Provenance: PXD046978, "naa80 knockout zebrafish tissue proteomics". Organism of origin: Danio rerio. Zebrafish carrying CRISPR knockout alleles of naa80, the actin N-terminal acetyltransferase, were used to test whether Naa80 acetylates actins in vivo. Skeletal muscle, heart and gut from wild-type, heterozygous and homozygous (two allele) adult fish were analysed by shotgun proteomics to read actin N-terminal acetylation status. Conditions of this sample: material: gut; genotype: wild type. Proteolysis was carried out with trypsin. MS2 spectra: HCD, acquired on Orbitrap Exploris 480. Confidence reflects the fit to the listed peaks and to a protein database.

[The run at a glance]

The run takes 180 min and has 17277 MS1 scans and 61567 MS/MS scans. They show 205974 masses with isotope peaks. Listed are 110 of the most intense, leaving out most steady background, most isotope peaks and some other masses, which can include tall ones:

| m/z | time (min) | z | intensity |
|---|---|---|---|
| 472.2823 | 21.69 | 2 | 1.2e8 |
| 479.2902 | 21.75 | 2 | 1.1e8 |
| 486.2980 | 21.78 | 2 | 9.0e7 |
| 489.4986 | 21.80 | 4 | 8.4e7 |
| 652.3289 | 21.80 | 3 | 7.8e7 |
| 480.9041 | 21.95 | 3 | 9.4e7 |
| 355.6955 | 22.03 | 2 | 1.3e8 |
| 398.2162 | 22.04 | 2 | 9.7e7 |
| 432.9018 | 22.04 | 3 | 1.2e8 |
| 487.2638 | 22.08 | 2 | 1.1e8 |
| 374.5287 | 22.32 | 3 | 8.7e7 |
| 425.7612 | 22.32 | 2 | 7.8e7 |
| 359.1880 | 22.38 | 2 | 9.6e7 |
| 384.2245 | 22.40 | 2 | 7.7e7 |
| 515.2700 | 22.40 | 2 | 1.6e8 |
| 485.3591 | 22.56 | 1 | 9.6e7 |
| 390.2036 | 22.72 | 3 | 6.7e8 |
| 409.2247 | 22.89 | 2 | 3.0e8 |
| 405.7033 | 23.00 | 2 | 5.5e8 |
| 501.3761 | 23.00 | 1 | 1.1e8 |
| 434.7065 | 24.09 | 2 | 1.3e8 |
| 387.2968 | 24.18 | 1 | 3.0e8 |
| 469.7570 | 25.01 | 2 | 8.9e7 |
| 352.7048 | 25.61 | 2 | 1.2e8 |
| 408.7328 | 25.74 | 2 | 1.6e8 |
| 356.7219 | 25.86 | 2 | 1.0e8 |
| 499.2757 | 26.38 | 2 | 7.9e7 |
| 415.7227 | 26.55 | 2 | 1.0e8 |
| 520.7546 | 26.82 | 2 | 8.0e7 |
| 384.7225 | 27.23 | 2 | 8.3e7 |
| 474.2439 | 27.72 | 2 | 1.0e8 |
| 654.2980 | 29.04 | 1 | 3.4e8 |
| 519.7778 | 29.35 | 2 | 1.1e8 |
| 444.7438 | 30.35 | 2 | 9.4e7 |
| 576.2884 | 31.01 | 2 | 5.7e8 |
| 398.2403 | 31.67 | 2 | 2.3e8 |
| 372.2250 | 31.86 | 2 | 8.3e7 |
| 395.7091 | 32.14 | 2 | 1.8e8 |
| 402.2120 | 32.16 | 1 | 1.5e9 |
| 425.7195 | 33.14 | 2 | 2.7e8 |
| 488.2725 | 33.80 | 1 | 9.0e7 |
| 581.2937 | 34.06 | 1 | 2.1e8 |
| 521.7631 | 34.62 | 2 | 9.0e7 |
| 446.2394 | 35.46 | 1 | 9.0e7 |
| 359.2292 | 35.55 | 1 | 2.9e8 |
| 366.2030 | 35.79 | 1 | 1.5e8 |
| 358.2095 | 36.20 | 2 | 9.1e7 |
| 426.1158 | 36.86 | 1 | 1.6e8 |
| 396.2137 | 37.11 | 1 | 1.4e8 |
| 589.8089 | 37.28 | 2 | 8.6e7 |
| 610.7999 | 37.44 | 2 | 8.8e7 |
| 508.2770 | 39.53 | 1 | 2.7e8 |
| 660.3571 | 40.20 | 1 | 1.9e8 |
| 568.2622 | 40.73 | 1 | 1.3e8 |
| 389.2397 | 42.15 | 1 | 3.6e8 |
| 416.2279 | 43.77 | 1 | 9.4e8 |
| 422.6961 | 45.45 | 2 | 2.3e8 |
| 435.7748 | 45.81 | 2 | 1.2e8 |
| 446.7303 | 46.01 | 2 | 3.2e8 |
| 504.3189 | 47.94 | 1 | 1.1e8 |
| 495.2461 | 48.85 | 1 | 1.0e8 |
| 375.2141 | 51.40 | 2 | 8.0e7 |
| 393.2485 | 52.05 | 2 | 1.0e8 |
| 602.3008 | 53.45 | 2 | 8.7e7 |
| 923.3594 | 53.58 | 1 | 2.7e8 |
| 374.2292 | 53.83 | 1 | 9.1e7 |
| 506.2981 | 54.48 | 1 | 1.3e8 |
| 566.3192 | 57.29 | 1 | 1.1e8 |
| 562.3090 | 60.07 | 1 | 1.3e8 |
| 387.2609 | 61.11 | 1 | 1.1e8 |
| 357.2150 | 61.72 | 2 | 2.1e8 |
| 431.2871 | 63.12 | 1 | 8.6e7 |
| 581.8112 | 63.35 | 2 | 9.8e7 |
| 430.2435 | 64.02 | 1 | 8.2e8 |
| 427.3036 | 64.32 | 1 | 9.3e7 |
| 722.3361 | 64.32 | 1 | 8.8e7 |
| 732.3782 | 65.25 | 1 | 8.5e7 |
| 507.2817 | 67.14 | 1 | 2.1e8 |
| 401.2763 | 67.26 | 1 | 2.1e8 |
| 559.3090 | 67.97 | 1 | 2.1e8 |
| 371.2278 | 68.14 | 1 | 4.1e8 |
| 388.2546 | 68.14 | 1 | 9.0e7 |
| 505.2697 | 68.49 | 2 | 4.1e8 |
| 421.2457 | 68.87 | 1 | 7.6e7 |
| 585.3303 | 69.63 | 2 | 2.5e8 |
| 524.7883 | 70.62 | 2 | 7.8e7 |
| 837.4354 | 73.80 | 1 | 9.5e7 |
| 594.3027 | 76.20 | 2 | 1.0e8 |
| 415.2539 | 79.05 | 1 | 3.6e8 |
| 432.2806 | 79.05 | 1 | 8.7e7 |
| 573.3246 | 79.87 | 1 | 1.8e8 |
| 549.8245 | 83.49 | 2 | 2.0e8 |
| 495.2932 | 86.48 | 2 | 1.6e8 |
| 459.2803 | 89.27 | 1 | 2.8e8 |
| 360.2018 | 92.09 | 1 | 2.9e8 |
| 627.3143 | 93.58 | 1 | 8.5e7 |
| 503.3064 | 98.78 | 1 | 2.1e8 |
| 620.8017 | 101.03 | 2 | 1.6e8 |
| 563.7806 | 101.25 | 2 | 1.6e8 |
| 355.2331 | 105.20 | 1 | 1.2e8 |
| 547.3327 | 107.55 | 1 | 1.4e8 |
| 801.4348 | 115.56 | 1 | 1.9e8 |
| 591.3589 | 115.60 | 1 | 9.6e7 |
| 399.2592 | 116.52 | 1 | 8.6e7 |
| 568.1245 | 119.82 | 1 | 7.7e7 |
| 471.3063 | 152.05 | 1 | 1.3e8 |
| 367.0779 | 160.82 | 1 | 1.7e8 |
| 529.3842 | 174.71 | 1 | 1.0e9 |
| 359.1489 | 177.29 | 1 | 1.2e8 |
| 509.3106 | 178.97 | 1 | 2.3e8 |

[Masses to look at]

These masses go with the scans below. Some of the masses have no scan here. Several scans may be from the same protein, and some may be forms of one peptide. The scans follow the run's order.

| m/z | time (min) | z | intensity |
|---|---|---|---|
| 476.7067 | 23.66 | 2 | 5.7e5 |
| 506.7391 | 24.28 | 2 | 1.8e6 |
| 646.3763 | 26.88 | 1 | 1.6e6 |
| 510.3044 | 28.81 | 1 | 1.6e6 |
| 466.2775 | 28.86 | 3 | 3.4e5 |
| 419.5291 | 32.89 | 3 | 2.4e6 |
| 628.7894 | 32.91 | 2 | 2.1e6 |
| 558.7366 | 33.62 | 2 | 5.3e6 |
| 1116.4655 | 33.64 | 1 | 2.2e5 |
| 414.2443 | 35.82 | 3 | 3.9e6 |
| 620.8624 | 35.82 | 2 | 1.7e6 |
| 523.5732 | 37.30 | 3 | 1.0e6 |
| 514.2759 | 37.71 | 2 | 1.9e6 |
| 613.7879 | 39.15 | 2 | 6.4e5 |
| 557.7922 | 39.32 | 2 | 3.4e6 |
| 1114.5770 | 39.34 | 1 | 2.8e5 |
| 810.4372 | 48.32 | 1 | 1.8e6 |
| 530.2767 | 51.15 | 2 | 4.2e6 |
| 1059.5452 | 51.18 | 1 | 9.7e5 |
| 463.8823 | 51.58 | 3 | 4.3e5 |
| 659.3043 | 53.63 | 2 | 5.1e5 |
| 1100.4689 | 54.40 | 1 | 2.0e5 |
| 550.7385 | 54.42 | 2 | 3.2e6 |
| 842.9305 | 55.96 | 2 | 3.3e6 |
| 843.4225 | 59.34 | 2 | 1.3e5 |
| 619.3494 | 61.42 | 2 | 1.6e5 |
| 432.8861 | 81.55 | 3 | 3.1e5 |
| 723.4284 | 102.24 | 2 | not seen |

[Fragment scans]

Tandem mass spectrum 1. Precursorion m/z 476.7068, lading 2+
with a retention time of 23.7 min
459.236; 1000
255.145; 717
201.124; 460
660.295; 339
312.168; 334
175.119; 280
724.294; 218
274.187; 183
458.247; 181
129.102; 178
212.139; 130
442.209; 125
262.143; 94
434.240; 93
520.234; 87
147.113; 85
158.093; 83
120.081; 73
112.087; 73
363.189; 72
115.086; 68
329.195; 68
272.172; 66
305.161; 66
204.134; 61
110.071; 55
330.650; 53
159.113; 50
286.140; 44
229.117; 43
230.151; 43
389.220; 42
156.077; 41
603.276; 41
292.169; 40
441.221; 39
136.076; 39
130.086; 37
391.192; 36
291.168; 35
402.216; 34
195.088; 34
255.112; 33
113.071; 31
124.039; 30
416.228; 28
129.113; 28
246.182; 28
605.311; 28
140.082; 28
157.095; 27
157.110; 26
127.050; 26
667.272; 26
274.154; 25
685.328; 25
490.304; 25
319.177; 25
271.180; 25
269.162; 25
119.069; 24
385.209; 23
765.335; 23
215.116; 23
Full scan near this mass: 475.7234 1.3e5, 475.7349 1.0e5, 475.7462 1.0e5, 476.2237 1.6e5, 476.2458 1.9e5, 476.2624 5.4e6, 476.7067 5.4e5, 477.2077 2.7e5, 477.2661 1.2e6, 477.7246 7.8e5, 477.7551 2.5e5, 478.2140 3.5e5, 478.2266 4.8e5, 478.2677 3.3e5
Top hit: DLGM[Oxidation]EESR
Estimated confidence: near certain, 99%
From: Alanine--tRNA ligase (aars1, Q1LVL3)
Assignments:
175.12 → y1
391.19 → y3
520.23 → y4
667.27 → y5
724.29 → y6
229.12 → b2
286.14 → b3
157.11 → y1-H2O
158.09 → y1-NH3
603.28 → y5-CH4SO
660.30 → y6-CH4SO
201.12 → a2
112.09 → imm(R-NH3)
129.11 → imm(R)

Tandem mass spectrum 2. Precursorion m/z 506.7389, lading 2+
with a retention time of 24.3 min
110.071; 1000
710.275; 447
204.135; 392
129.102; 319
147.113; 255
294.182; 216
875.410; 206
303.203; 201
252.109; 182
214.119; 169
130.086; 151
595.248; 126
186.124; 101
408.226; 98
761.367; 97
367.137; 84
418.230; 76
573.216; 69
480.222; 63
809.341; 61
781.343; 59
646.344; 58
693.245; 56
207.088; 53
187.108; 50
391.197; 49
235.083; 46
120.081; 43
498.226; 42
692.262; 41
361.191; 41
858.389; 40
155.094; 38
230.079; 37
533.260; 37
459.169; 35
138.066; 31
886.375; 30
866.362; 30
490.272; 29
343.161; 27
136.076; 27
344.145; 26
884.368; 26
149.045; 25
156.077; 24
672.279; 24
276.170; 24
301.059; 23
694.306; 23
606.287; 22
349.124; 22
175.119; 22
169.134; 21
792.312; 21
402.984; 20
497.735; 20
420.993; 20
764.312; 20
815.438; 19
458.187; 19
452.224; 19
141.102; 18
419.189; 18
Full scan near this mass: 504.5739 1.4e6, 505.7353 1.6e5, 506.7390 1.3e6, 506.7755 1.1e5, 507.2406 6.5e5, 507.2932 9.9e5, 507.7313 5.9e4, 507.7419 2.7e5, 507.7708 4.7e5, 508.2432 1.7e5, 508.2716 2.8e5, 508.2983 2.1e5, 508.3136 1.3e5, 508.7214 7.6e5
Top hit: HNDLDDVGK
Estimated confidence: near certain, 99%
From: Alanine--tRNA ligase (aars1, Q1LVL3)
Assignments:
147.11 → y1
204.14 → y2
303.20 → y3
418.23 → y4
533.26 → y5
646.34 → y6
761.37 → y7
875.41 → y8
252.11 → b2
367.14 → b3
480.22 → b4
595.25 → b5
710.28 → b6
809.34 → b7
866.36 → b8
129.10 → y1-H2O
130.09 → y1-NH3
186.12 → y2-H2O
187.11 → y2-NH3
858.39 → y8-NH3
235.08 → b2-NH3
349.12 → b3-H2O
692.26 → b6-H2O
693.25 → b6-NH3
792.31 → b7-NH3
452.22 → a4
781.34 → a7
497.74 → p-H2O++
498.23 → p-NH3++
230.08 → int. ND
343.16 → int. NDL
344.15 → int. DLD
458.19 → int. NDLD
459.17 → int. DLDD
110.07 → imm(H)

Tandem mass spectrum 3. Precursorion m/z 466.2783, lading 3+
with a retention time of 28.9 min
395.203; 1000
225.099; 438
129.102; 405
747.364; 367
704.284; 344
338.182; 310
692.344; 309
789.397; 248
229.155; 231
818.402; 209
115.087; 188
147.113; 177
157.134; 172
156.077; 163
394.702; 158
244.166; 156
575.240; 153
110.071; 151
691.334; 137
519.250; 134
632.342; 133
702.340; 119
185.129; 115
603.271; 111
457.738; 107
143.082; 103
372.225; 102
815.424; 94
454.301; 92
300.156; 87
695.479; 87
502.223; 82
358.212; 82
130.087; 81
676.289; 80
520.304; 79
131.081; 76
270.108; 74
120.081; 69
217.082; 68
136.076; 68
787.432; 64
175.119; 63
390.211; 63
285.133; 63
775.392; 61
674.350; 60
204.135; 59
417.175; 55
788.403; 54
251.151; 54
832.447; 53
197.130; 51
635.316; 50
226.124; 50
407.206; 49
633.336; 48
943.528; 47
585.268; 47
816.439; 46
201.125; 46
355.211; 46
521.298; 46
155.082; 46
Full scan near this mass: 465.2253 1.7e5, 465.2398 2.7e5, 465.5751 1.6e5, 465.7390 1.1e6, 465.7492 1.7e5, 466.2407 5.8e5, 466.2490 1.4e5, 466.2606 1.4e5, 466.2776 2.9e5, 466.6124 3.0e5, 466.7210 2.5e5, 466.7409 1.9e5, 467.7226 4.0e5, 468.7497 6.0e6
Top hit: RESETVLKPLPK
Estimated confidence: very likely, 90%
From: Alanine--tRNA ligase (aars1, Q1LVL3)
Assignments:
147.11 → y1
244.17 → y2
454.30 → y4
695.48 → y6
502.22 → b4
603.27 → b5
702.34 → b6
815.42 → b7
129.10 → y1-H2O
130.09 → y1-NH3
674.35 → a6
787.43 → a7

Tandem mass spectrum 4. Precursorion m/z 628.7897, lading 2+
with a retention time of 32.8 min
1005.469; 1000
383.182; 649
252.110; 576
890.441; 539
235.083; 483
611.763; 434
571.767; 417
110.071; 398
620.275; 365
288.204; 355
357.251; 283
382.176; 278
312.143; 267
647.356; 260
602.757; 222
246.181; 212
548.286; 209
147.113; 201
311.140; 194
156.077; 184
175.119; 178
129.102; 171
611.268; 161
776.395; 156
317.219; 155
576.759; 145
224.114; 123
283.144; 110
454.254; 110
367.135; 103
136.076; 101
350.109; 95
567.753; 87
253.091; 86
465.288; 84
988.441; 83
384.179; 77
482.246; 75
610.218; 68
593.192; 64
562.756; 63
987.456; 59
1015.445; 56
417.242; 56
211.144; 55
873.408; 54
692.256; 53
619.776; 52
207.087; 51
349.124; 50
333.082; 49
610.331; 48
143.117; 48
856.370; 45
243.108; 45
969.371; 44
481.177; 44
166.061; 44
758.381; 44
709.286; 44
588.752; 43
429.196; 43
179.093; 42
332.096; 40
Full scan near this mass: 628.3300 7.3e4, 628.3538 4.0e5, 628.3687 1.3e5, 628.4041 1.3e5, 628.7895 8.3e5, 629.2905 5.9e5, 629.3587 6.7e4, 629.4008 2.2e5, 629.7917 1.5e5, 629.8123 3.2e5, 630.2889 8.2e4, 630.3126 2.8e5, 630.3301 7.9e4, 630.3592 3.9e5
Top hit: NHDNEVMELR
Estimated confidence: near certain, 99%
From: Keratin, type I cytoskeletal 18 (krt18, Q7ZTS4) (or a close relative)
Assignments:
175.12 → y1
288.20 → y2
417.24 → y3
548.29 → y4
647.36 → y5
776.40 → y6
890.44 → y7
1005.47 → y8
571.77 → y9++
252.11 → b2
367.14 → b3
481.18 → b4
610.22 → b5
709.29 → b6
969.37 → b8
758.38 → y6-H2O
873.41 → y7-NH3
987.46 → y8-H2O
988.44 → y8-NH3
562.76 → y9-H2O++
235.08 → b2-NH3
349.12 → b3-H2O
350.11 → b3-NH3
593.19 → b5-NH3
692.26 → b6-NH3
224.11 → a2
619.78 → p-H2O++
620.28 → p-NH3++
253.09 → int. HD
110.07 → imm(H)

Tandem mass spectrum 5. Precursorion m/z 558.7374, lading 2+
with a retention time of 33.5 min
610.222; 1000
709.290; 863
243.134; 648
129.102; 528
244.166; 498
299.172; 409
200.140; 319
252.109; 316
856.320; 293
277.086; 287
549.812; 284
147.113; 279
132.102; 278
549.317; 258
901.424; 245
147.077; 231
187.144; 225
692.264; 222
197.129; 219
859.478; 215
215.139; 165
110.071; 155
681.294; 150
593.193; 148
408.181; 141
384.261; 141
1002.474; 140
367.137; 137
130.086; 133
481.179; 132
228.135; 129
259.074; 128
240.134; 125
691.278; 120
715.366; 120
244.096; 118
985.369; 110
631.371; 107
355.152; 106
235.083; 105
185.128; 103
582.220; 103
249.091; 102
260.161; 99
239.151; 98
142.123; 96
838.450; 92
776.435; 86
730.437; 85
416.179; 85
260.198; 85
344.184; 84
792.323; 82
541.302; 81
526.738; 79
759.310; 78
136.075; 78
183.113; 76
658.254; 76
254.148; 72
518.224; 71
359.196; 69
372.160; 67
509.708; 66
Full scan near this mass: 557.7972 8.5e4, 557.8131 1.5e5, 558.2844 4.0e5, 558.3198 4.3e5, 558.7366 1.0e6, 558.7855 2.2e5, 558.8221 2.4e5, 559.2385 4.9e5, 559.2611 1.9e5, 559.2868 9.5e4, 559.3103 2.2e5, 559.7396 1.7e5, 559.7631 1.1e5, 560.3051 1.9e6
Compared with scan 4, the neutral mass is about 140.10 Da lighter. Recurring here: that scan's b2, b3, b4, b5 and b6. Moved by the same mass: scan 4's y4 to 408.18 (y3 here).
Top hit: NHDNEVM[Oxidation]EL
Estimated confidence: near certain, 99%
From: Keratin, type I cytoskeletal 18 (krt18, Q7ZTS4) (or a close relative)
Assignments:
132.10 → y1
408.18 → y3
252.11 → b2
367.14 → b3
481.18 → b4
610.22 → b5
709.29 → b6
355.15 → b6++
856.32 → b7
985.37 → b8
243.13 → y2-H2O
344.18 → y3-CH4SO
235.08 → b2-NH3
593.19 → b5-NH3
691.28 → b6-H2O
692.26 → b6-NH3
792.32 → b7-CH4SO
681.29 → a6
526.74 → p-CH4SO++
110.07 → imm(H)

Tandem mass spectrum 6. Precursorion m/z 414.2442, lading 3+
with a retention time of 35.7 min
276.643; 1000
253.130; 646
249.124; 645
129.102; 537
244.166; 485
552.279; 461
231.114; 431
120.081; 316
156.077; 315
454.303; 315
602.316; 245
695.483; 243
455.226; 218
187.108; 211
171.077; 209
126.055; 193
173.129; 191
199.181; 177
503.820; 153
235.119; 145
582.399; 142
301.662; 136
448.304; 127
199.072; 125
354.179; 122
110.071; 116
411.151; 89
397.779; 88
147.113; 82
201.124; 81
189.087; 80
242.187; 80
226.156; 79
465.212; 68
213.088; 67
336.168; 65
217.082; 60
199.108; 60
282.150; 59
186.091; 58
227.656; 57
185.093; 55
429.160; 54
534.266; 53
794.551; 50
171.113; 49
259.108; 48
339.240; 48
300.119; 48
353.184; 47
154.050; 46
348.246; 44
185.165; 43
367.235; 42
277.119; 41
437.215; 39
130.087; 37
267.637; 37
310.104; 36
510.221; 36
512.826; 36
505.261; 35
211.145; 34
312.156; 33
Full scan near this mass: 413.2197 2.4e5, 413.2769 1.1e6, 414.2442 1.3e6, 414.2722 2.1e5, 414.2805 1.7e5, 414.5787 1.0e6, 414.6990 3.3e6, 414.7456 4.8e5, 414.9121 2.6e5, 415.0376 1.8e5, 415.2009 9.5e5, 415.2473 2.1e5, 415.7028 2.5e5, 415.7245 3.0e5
Relative to scan 3, the neutral mass is about 156.10 Da lighter. The peaks in common include that scan's y1, y2, y4 and y6.
Top hit: ESETVLKPLPK
Estimated confidence: near certain, 99%
From: Alanine--tRNA ligase (aars1, Q1LVL3)
Assignments:
147.11 → y1
244.17 → y2
454.30 → y4
227.66 → y4++
582.40 → y5
695.48 → y6
348.25 → y6++
794.55 → y7
397.78 → y7++
448.30 → y8++
512.83 → y9++
217.08 → b2
129.10 → y1-H2O
130.09 → y1-NH3
226.16 → y2-H2O
339.24 → y3-H2O
503.82 → y9-H2O++
199.07 → b2-H2O
429.16 → b4-H2O
189.09 → a2

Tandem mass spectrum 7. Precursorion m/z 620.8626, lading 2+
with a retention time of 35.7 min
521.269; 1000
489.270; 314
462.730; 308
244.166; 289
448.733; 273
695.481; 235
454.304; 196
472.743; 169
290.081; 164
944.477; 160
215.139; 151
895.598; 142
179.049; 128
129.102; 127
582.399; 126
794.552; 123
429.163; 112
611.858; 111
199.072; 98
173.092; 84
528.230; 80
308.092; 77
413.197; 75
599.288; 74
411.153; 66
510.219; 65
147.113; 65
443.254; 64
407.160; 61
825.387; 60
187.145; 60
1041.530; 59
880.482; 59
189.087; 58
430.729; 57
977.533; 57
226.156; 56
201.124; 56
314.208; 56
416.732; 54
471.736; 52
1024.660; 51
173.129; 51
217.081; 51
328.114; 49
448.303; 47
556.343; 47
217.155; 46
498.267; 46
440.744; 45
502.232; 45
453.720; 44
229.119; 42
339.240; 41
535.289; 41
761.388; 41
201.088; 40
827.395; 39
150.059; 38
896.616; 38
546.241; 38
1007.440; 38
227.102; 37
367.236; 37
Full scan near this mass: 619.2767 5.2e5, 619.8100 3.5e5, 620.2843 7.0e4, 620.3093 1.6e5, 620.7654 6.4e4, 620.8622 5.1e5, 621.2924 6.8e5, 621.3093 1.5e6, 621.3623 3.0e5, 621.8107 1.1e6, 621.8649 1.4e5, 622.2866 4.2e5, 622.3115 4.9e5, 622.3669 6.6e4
The same neutral mass as scan 6, in a different charge state and at about the same time. Recurring here: that scan's b2, y1, y2, y4, y5, y6, y7 and y8++.
Top hit: ESETVLKPLPK
Estimated confidence: near certain, 99%
From: Alanine--tRNA ligase (aars1, Q1LVL3)
Assignments:
147.11 → y1
244.17 → y2
454.30 → y4
582.40 → y5
695.48 → y6
794.55 → y7
895.60 → y8
448.30 → y8++
556.34 → y10++
217.08 → b2
546.24 → b5
129.10 → y1-H2O
226.16 → y2-H2O
339.24 → y3-H2O
199.07 → b2-H2O
328.11 → b3-H2O
429.16 → b4-H2O
528.23 → b5-H2O
189.09 → a2
611.86 → p-H2O++
314.21 → int. TVL
443.25 → int. ETVL

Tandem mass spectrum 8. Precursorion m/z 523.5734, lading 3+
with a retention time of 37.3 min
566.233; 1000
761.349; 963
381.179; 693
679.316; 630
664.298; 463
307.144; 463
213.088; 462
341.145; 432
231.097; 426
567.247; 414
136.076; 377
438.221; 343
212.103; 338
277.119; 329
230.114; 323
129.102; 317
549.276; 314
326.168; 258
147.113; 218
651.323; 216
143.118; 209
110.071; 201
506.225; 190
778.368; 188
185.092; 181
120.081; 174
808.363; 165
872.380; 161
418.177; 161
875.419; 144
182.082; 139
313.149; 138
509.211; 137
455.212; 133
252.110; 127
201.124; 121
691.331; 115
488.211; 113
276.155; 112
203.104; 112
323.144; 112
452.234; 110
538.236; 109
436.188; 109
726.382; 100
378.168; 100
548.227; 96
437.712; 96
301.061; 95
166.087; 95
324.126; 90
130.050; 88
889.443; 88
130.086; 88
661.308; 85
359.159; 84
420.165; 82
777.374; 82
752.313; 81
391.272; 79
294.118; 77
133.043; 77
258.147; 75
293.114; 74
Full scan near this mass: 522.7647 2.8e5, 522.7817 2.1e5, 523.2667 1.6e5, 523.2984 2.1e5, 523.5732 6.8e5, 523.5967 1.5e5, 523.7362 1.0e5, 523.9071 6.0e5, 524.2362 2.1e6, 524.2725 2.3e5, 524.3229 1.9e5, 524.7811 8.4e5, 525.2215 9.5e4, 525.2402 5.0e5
Top hit: GGHADAGLEPDLEC[Carbamidomethyl]K
Estimated confidence: near certain, 99%
From: Alanine--tRNA ligase (aars1, Q1LVL3)
Assignments:
147.11 → y1
307.14 → y2
436.19 → y3
549.28 → y4
664.30 → y5
761.35 → y6
381.18 → y6++
252.11 → b3
323.14 → b4
509.21 → b6
566.23 → b7
679.32 → b8
808.36 → b9
129.10 → y1-H2O
130.09 → y1-NH3
418.18 → y3-H2O
872.38 → y7-H2O
420.17 → b5-H2O
548.23 → b7-H2O
661.31 → b8-H2O
538.24 → a7
651.32 → a8
185.09 → int. PD-CO
213.09 → int. PD
455.21 → int. LEPD
110.07 → imm(H)
133.04 → imm(C(cam))

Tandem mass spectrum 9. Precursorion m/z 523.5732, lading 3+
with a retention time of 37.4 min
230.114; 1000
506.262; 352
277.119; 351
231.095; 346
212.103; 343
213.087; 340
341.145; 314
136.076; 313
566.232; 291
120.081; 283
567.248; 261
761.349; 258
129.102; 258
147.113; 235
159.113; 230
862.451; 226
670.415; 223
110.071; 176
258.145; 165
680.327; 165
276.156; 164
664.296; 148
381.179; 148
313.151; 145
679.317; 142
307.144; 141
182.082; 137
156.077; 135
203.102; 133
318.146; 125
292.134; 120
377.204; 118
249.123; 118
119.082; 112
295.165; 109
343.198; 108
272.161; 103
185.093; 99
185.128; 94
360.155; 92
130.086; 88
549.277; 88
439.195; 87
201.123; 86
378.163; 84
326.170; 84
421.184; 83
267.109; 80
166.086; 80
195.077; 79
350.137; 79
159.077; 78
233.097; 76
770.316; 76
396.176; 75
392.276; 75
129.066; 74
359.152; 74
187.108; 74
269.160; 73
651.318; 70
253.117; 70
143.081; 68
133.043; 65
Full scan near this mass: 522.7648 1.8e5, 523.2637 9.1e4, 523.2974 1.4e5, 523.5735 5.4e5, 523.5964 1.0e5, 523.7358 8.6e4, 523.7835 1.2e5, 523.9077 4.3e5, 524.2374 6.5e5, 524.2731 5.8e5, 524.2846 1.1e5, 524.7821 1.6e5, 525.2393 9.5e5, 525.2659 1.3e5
Same precursor as scan 8 and at about the same time. Shared peaks include scan 8's b7, b8, y1, y2, y5, y6 and y6++.
Top hit: GGHADAGLEPDLEC[Carbamidomethyl]K
Estimated confidence: near certain, 99%
From: Alanine--tRNA ligase (aars1, Q1LVL3)
Assignments:
147.11 → y1
307.14 → y2
664.30 → y5
761.35 → y6
381.18 → y6++
566.23 → b7
679.32 → b8
129.10 → y1-H2O
130.09 → y1-NH3
651.32 → a8
110.07 → imm(H)
133.04 → imm(C(cam))

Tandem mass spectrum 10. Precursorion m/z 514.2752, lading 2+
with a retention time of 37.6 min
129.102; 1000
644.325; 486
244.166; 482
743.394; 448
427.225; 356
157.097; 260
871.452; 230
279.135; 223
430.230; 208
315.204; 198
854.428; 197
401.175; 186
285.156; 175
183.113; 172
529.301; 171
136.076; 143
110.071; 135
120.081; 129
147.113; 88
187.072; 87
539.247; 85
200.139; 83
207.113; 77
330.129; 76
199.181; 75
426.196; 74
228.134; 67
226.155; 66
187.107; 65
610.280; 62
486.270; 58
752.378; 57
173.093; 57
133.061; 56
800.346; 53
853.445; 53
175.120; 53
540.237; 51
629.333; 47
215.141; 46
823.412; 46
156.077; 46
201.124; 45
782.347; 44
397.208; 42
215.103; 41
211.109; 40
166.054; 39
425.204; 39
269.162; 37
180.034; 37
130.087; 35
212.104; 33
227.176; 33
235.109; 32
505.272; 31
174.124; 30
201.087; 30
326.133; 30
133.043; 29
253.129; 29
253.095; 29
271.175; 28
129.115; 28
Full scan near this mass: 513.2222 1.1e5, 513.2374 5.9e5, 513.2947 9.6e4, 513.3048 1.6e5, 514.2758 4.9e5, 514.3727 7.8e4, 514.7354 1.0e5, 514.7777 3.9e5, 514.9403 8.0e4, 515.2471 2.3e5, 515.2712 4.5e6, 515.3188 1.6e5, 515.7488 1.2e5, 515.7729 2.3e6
Top hit: GVQVDVDAPK
Estimated confidence: near certain, 99%
From: Keratin, type I cytoskeletal 18 (krt18, Q7ZTS4) (or a close relative)
Assignments:
147.11 → y1
244.17 → y2
315.20 → y3
430.23 → y4
529.30 → y5
644.33 → y6
743.39 → y7
871.45 → y8
157.10 → b2
285.16 → b3
130.09 → y1-NH3
226.16 → y2-H2O
853.45 → y8-H2O
854.43 → y8-NH3
427.23 → y8-H2O++
129.10 → a2
505.27 → p-H2O++
187.07 → int. DA
187.11 → int. VD-CO
200.14 → int. VQ-CO
215.10 → int. VD
228.13 → int. VQ
330.13 → int. DVD

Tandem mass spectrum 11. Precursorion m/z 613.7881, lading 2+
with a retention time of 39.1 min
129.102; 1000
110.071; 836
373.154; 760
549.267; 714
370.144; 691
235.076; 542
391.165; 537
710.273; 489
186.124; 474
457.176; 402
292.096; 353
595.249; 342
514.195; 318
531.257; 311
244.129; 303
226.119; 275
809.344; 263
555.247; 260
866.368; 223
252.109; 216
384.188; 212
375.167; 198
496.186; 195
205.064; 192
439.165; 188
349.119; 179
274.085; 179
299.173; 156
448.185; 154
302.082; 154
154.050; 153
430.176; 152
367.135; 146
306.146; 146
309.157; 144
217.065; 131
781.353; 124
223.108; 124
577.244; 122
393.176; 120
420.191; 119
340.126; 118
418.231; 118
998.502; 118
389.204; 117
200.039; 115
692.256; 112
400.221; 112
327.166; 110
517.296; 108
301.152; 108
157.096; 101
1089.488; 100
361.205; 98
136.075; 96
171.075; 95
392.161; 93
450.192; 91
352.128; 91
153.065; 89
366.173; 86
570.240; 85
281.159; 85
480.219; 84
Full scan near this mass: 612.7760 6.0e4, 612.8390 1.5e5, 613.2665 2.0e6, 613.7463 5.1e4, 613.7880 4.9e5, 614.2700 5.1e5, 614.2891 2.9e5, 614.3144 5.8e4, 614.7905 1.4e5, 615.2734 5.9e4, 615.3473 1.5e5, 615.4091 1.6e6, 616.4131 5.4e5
Against scan 2, this peptide measures about 214.10 Da heavier. Recurring here: scan 2's b2, b3, b4, b5, b6, b7 and b8. Moved by the same mass: that scan's y1 to 361.21 (y3 here), y2 to 418.23 (y4 here), y3 to 517.30 (y5 here), y8 to 1089.49 (y10 here).
Top hit: HNDLDDVGKDV
Estimated confidence: near certain, 99%
From: Alanine--tRNA ligase (aars1, Q1LVL3)
Assignments:
361.21 → y3
418.23 → y4
517.30 → y5
1089.49 → y10
252.11 → b2
367.14 → b3
480.22 → b4
595.25 → b5
710.27 → b6
809.34 → b7
866.37 → b8
555.25 → b10++
400.22 → y4-H2O
349.12 → b3-H2O
577.24 → b5-H2O
692.26 → b6-H2O
301.15 → int. GKD
110.07 → imm(H)

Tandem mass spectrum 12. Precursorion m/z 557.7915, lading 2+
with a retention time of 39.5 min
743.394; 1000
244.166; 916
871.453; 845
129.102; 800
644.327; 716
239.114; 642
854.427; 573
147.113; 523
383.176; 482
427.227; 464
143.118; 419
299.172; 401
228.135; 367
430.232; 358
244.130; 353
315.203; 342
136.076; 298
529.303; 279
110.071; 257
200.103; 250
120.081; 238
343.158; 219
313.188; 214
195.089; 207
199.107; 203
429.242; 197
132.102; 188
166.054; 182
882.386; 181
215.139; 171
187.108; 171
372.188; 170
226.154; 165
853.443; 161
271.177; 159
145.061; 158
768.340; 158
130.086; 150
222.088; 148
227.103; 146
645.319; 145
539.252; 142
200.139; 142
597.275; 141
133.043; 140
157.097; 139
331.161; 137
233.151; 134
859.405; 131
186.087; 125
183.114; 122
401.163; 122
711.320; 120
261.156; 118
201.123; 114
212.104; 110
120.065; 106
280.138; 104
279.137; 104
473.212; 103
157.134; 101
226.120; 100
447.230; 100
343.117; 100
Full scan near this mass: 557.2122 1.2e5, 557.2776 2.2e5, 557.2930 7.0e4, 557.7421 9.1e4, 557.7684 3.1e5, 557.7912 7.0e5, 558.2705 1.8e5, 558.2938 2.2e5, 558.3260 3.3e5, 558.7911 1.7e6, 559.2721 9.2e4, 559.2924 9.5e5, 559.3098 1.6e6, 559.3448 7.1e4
Against scan 10, the neutral mass is about 87.03 Da heavier. Shared peaks include that scan's y1, y2, y3, y4, y5, y6, y7 and y8. Moved by the same mass: scan 10's b2 to 244.13 (b3 here), b3 to 372.19 (b4 here).
Top hit: SGVQVDVDAPK
Estimated confidence: near certain, 99%
From: Keratin, type I cytoskeletal 18 (krt18, Q7ZTS4) (or a close relative)
Assignments:
147.11 → y1
244.17 → y2
315.20 → y3
430.23 → y4
529.30 → y5
644.33 → y6
743.39 → y7
871.45 → y8
145.06 → b2
244.13 → b3
372.19 → b4
129.10 → y1-H2O
130.09 → y1-NH3
226.15 → y2-H2O
853.44 → y8-H2O
854.43 → y8-NH3
427.23 → y8-H2O++
226.12 → b3-H2O
157.10 → int. GV
200.14 → int. VQ-CO
228.14 → int. VQ

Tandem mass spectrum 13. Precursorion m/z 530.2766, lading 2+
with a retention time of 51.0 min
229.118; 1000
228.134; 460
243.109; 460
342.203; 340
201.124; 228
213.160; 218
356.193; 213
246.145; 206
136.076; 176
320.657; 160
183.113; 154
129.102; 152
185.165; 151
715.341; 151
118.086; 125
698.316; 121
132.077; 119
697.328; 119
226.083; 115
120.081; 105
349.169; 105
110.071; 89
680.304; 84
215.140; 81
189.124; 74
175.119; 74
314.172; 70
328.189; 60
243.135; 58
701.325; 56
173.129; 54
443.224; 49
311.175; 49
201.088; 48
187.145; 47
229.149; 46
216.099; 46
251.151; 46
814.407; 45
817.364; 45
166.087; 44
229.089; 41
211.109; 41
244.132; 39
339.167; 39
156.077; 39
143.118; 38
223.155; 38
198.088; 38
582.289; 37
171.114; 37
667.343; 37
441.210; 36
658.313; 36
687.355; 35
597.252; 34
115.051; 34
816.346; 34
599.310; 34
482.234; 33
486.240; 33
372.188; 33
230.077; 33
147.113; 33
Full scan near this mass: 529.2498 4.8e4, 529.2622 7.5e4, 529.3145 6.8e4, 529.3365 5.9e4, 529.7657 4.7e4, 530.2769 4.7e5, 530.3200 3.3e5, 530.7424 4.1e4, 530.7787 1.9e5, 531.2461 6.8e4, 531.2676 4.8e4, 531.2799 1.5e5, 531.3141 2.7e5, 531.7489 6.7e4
Top hit: NQISQSGVQV
Estimated confidence: near certain, 99%
From: Keratin, type I cytoskeletal 18 (krt18, Q7ZTS4) (or a close relative)
Assignments:
118.09 → y1
246.15 → y2
243.11 → b2
356.19 → b3
443.22 → b4
658.31 → b6
715.34 → b7
814.41 → b8
228.13 → y2-H2O
229.12 → y2-NH3
328.19 → y3-NH3
599.31 → y6-H2O
226.08 → b2-NH3
339.17 → b3-NH3
697.33 → b7-H2O
698.32 → b7-NH3
173.13 → int. IS-CO
183.11 → int. IS-H2O
198.09 → int. SQ-H2O
201.12 → int. IS
216.10 → int. SQ
372.19 → int. QSGV

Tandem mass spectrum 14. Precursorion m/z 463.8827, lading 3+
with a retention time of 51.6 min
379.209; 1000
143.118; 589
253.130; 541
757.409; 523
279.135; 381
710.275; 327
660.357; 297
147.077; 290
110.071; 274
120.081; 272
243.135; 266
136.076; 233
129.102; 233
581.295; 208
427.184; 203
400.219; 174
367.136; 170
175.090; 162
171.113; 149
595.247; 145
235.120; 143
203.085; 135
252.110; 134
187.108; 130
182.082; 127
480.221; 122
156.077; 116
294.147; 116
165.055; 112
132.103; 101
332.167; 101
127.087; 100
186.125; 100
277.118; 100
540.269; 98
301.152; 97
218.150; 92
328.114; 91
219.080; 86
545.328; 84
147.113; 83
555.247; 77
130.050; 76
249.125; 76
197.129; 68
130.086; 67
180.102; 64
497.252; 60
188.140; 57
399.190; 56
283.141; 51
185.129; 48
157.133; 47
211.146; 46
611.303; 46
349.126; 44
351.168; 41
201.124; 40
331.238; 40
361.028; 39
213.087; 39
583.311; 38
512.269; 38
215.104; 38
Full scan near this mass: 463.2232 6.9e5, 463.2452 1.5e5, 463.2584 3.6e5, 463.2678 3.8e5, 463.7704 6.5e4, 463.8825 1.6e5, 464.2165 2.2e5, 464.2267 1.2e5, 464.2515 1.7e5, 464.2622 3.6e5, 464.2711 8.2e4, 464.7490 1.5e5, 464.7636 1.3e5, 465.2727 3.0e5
Compared with scan 11, the neutral mass is about 163.06 Da heavier. Shared peaks include scan 11's b2, b3, b4, b5, b6 and b10++. Shifted by that mass: that scan's y4 to 581.30 (y5 here).
Top hit: HNDLDDVGKDVY
Estimated confidence: near certain, 99%
From: Alanine--tRNA ligase (aars1, Q1LVL3)
Assignments:
182.08 → y1
581.30 → y5
252.11 → b2
367.14 → b3
480.22 → b4
595.25 → b5
710.28 → b6
555.25 → b10++
332.17 → y6-NH3++
349.13 → b3-H2O
110.07 → imm(H)
136.08 → imm(Y)

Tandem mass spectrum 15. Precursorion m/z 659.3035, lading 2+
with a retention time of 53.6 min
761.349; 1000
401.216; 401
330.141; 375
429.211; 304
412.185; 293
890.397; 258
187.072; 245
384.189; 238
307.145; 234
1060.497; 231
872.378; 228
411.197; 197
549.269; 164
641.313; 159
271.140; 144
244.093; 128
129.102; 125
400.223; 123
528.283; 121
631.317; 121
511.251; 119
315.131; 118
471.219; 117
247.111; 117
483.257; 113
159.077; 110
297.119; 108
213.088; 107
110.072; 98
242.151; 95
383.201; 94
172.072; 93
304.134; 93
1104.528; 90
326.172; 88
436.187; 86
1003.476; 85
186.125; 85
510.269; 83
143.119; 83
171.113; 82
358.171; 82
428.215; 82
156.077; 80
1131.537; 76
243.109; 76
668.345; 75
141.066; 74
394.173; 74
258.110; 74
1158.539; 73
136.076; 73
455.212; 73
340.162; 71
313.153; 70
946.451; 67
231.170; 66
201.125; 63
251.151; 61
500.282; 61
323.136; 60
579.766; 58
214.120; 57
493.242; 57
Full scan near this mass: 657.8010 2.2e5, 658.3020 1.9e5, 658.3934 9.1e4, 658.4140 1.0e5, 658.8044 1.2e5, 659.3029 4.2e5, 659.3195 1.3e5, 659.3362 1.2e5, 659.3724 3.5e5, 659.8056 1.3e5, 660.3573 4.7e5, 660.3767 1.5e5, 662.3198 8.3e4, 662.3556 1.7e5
Compared with scan 9, the neutral mass is about 251.11 Da lighter. The peaks in common include scan 9's y2 and y6. Shifted by that mass: that scan's b7 to 315.13 (b4 here), b8 to 428.22 (b5 here).
Top hit: ADAGLEPDLEC[Carbamidomethyl]K
Estimated confidence: near certain, 99%
From: Alanine--tRNA ligase (aars1, Q1LVL3)
Assignments:
307.15 → y2
436.19 → y3
549.27 → y4
761.35 → y6
890.40 → y7
1003.48 → y8
1060.50 → y9
1131.54 → y10
187.07 → b2
258.11 → b3
315.13 → b4
428.22 → b5
129.10 → y1-H2O
872.38 → y7-H2O
493.24 → y8-H2O++
297.12 → b4-H2O
159.08 → a2
242.15 → int. AGL
244.09 → int. DAG
326.17 → int. PDL
455.21 → int. LEPD

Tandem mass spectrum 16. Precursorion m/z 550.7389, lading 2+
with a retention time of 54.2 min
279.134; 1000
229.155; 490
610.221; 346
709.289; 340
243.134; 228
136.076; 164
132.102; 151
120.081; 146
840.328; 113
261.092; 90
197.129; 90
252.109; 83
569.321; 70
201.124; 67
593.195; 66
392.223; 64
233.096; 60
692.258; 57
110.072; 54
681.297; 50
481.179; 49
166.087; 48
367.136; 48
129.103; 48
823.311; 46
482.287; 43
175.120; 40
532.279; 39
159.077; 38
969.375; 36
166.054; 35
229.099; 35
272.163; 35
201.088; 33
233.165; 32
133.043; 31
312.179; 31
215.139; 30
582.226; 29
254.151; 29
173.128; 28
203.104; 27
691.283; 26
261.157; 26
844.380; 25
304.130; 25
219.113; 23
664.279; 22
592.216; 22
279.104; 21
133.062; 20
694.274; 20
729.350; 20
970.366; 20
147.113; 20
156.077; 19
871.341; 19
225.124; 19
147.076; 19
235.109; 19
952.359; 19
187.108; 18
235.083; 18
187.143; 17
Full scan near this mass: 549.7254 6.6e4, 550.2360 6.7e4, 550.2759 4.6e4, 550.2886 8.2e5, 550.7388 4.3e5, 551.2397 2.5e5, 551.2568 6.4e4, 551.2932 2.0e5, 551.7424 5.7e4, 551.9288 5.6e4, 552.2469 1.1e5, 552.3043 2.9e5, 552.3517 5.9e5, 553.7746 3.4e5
Compared with scan 5, this peptide measures about 16.00 Da lighter. Shared peaks include that scan's b2, b3, b4, b5, b6 and y1. Shifted by that mass: scan 5's b7 to 840.33, b8 to 969.38.
Top hit: NHDNEVMEL
Estimated confidence: near certain, 99%
From: Keratin, type I cytoskeletal 18 (krt18, Q7ZTS4) (or a close relative)
Assignments:
132.10 → y1
252.11 → b2
367.14 → b3
481.18 → b4
610.22 → b5
709.29 → b6
840.33 → b7
969.38 → b8
243.13 → y2-H2O
235.08 → b2-NH3
592.22 → b5-H2O
593.20 → b5-NH3
691.28 → b6-H2O
692.26 → b6-NH3
823.31 → b7-NH3
582.23 → a5
681.30 → a6
110.07 → imm(H)

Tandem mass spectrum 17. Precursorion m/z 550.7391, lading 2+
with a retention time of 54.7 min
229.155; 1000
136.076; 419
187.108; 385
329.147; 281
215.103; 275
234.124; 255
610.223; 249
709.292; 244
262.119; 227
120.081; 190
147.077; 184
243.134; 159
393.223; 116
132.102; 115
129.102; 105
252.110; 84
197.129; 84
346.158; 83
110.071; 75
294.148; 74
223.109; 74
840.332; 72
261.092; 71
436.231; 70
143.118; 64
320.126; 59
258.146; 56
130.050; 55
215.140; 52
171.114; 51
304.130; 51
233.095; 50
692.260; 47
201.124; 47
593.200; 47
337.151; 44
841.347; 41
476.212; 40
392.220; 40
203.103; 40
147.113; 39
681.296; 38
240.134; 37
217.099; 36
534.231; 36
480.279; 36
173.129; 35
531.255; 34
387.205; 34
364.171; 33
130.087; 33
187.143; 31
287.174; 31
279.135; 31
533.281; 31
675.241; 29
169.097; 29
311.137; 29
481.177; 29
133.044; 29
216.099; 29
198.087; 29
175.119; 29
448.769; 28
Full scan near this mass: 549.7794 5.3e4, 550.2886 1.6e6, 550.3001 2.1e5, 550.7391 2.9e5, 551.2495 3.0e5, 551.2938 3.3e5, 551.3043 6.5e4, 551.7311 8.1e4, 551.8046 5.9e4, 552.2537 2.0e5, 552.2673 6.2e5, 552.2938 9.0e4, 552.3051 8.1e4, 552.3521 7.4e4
The same precursor as scan 16. The peaks in common include that scan's b2, b4, b5, b6, b7 and y1.
Top hit: NHDNEVMEL
Estimated confidence: near certain, 99%
From: Keratin, type I cytoskeletal 18 (krt18, Q7ZTS4) (or a close relative)
Assignments:
132.10 → y1
252.11 → b2
481.18 → b4
610.22 → b5
709.29 → b6
840.33 → b7
243.13 → y2-H2O
593.20 → b5-NH3
692.26 → b6-NH3
681.30 → a6
110.07 → imm(H)

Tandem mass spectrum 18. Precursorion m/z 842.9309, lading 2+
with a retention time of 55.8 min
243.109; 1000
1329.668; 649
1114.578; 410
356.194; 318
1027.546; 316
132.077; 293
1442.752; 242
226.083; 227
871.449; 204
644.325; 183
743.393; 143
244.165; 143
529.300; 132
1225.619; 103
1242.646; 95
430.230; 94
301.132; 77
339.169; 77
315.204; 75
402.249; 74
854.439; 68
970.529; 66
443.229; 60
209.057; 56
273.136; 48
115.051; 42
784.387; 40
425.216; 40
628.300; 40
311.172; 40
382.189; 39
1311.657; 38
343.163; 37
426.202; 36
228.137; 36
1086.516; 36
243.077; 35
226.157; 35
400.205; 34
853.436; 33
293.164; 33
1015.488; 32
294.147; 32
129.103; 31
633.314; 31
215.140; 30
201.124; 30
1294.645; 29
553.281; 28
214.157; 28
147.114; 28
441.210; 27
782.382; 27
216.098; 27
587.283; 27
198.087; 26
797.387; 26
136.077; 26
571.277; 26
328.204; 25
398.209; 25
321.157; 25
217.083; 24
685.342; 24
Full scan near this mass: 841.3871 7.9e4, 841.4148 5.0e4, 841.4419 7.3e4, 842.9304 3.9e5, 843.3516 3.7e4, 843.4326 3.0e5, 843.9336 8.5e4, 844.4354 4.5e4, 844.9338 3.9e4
Relative to scan 12, the neutral mass is about 570.28 Da heavier. Shared peaks include scan 12's y1, y2, y3, y4, y5, y6, y7 and y8.
Top hit: NQISQSGVQVDVDAPK
Estimated confidence: near certain, 99%
From: Keratin, type I cytoskeletal 18 (krt18, Q7ZTS4) (or a close relative)
Assignments:
147.11 → y1
244.17 → y2
315.20 → y3
430.23 → y4
529.30 → y5
644.33 → y6
743.39 → y7
871.45 → y8
970.53 → y9
1027.55 → y10
1114.58 → y11
1242.65 → y12
1329.67 → y13
1442.75 → y14
243.11 → b2
356.19 → b3
443.23 → b4
571.28 → b5
129.10 → y1-H2O
226.16 → y2-H2O
853.44 → y8-H2O
854.44 → y8-NH3
1225.62 → y12-NH3
1311.66 → y13-H2O
226.08 → b2-NH3
339.17 → b3-NH3
425.22 → b4-H2O
426.20 → b4-NH3
553.28 → b5-H2O
797.39 → b8-NH3
328.20 → a3
198.09 → int. SQ-H2O
201.12 → int. IS
216.10 → int. SQ
228.14 → int. VQ
343.16 → int. QVD

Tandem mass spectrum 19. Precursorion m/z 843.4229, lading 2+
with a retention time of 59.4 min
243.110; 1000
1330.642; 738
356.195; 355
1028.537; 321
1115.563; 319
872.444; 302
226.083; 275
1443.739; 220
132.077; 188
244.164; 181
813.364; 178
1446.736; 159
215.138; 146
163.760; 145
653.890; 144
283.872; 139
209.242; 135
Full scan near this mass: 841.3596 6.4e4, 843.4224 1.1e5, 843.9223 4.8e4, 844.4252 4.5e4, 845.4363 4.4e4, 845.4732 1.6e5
Against scan 18, the neutral mass is about 0.98 Da heavier. Recurring here: scan 18's b2, b3 and y2. Shifted by that mass: that scan's y8 to 872.44, y10 to 1028.54, y11 to 1115.56, y13 to 1330.64, y14 to 1443.74.
Top hit: NQISQSGVQ[Deamidated]VDVDAPK
Estimated confidence: very likely, 85%
From: Keratin, type I cytoskeletal 18 (krt18, Q7ZTS4) (or a close relative)
Assignments:
244.16 → y2
872.44 → y8
1028.54 → y10
1115.56 → y11
1330.64 → y13
1443.74 → y14
243.11 → b2
356.20 → b3
226.08 → b2-NH3

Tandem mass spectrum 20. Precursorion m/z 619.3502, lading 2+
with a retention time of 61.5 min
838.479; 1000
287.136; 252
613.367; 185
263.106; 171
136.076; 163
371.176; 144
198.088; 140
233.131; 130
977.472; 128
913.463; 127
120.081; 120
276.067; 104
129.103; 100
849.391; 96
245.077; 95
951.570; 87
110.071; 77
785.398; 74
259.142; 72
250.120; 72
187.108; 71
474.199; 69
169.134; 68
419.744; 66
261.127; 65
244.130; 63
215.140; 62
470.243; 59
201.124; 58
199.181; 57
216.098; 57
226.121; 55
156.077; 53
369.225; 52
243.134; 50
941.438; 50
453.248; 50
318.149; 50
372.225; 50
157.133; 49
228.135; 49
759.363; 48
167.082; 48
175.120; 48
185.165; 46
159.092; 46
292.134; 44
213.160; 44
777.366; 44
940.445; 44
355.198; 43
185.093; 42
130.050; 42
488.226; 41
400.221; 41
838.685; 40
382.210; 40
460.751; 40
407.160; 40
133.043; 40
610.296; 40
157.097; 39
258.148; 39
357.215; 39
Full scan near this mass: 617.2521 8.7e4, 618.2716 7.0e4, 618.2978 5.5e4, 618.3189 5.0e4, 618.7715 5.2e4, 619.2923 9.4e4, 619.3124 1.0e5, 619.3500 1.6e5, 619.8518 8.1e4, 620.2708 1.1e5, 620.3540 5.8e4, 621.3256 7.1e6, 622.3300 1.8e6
Top hit: GSAALPQPVLER
Estimated confidence: likely, 80%
From: Malonate--CoA ligase ACSF3, mitochondrial (acsf3, A0AC58G137), if the peptide is right
Assignments:
175.12 → y1
613.37 → y5
838.48 → y7
419.74 → y7++
951.57 → y8
216.10 → b3
287.14 → b4
400.22 → b5
198.09 → b3-H2O
382.21 → b5-H2O
259.14 → a4
372.23 → a5

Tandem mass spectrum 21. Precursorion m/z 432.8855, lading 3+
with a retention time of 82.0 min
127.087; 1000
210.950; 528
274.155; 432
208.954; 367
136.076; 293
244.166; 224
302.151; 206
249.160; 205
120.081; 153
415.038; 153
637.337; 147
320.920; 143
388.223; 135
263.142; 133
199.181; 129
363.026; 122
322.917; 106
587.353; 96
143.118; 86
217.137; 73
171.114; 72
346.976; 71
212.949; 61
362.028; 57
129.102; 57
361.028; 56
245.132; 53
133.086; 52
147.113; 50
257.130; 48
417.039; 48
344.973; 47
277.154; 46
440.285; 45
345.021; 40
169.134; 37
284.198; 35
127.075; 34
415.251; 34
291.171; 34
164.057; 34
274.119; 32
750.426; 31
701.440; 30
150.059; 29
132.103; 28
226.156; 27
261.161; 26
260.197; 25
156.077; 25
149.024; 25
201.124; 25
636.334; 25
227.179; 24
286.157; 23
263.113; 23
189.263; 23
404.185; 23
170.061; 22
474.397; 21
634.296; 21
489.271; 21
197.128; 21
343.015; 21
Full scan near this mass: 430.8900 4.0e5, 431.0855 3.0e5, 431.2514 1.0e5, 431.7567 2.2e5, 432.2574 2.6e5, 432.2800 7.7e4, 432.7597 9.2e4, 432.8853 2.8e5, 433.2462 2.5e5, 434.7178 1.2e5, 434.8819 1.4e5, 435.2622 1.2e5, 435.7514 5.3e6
Top hit: no reliable match

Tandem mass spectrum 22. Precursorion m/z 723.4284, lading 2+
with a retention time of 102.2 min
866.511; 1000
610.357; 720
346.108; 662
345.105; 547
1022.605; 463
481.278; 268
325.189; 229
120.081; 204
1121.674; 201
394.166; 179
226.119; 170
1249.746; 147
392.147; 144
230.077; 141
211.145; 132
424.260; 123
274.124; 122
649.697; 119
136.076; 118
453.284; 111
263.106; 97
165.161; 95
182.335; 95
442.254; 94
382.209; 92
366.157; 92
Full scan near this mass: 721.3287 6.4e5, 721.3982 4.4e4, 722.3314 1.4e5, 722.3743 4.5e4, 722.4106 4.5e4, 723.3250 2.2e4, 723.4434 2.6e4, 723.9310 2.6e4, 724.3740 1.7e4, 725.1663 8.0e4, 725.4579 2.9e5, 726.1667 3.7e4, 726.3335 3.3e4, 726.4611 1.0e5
Top hit: VPGAVGVPLPGVEVR
Estimated confidence: very likely, 90%
From: Malonate--CoA ligase ACSF3, mitochondrial (acsf3, A0AC58G137)
Assignments:
866.51 → y8
1022.61 → y10
1121.67 → y11
1249.75 → y13
325.19 → b4
424.26 → b5
481.28 → b6
453.28 → a6
226.12 → int. PGA
382.21 → int. PGAVG

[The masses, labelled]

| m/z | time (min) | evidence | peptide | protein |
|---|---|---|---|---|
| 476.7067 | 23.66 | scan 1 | DLGM[Oxidation]EESR | aars1 |
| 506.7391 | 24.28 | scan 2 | HNDLDDVGK | aars1 |
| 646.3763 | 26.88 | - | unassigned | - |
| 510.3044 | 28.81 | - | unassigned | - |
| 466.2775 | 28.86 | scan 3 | RESETVLKPLPK | aars1 |
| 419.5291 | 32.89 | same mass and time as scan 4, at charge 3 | NHDNEVMELR | krt18 (or a close relative) |
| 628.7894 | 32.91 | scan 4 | NHDNEVMELR | krt18 (or a close relative) |
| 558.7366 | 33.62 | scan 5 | NHDNEVM[Oxidation]EL | krt18 (or a close relative) |
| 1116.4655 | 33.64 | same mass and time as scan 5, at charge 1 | NHDNEVM[Oxidation]EL | krt18 (or a close relative) |
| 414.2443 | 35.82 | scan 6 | ESETVLKPLPK | aars1 |
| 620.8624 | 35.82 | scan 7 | ESETVLKPLPK | aars1 |
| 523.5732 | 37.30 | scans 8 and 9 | GGHADAGLEPDLEC[Carbamidomethyl]K | aars1 |
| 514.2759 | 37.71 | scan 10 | GVQVDVDAPK | krt18 (or a close relative) |
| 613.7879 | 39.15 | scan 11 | HNDLDDVGKDV | aars1 |
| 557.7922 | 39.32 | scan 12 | SGVQVDVDAPK | krt18 (or a close relative) |
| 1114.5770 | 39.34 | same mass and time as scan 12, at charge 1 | SGVQVDVDAPK | krt18 (or a close relative) |
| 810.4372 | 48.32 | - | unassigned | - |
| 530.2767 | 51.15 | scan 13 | NQISQSGVQV | krt18 (or a close relative) |
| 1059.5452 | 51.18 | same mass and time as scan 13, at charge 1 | NQISQSGVQV | krt18 (or a close relative) |
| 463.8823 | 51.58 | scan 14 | HNDLDDVGKDVY | aars1 |
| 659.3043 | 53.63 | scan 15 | ADAGLEPDLEC[Carbamidomethyl]K | aars1 |
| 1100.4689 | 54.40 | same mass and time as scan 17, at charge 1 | NHDNEVMEL | krt18 (or a close relative) |
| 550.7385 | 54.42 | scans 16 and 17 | NHDNEVMEL | krt18 (or a close relative) |
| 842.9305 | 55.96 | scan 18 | NQISQSGVQVDVDAPK | krt18 (or a close relative) |
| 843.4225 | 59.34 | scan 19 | NQISQSGVQ[Deamidated]VDVDAPK | krt18 (or a close relative) |
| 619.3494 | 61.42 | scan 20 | GSAALPQPVLER (uncertain) | acsf3, if the peptide is right |
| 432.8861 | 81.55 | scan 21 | unassigned | - |
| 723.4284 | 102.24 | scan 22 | VPGAVGVPLPGVEVR | acsf3 |

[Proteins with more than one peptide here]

- Scans 1, 2, 3, 6, 7, 8, 9, 11, 14 and 15: 8 peptides of Alanine--tRNA ligase (aars1, Q1LVL3). These scans cover residues 107-118, 164-178, 183-190 and 249-260 of its 991 residues.
- Scans 4, 5, 10, 12, 13, 16, 17, 18 and 19: 6 peptides of Keratin, type I cytoskeletal 18 (krt18, Q7ZTS4). These scans cover residues 220-245 of its 431 residues.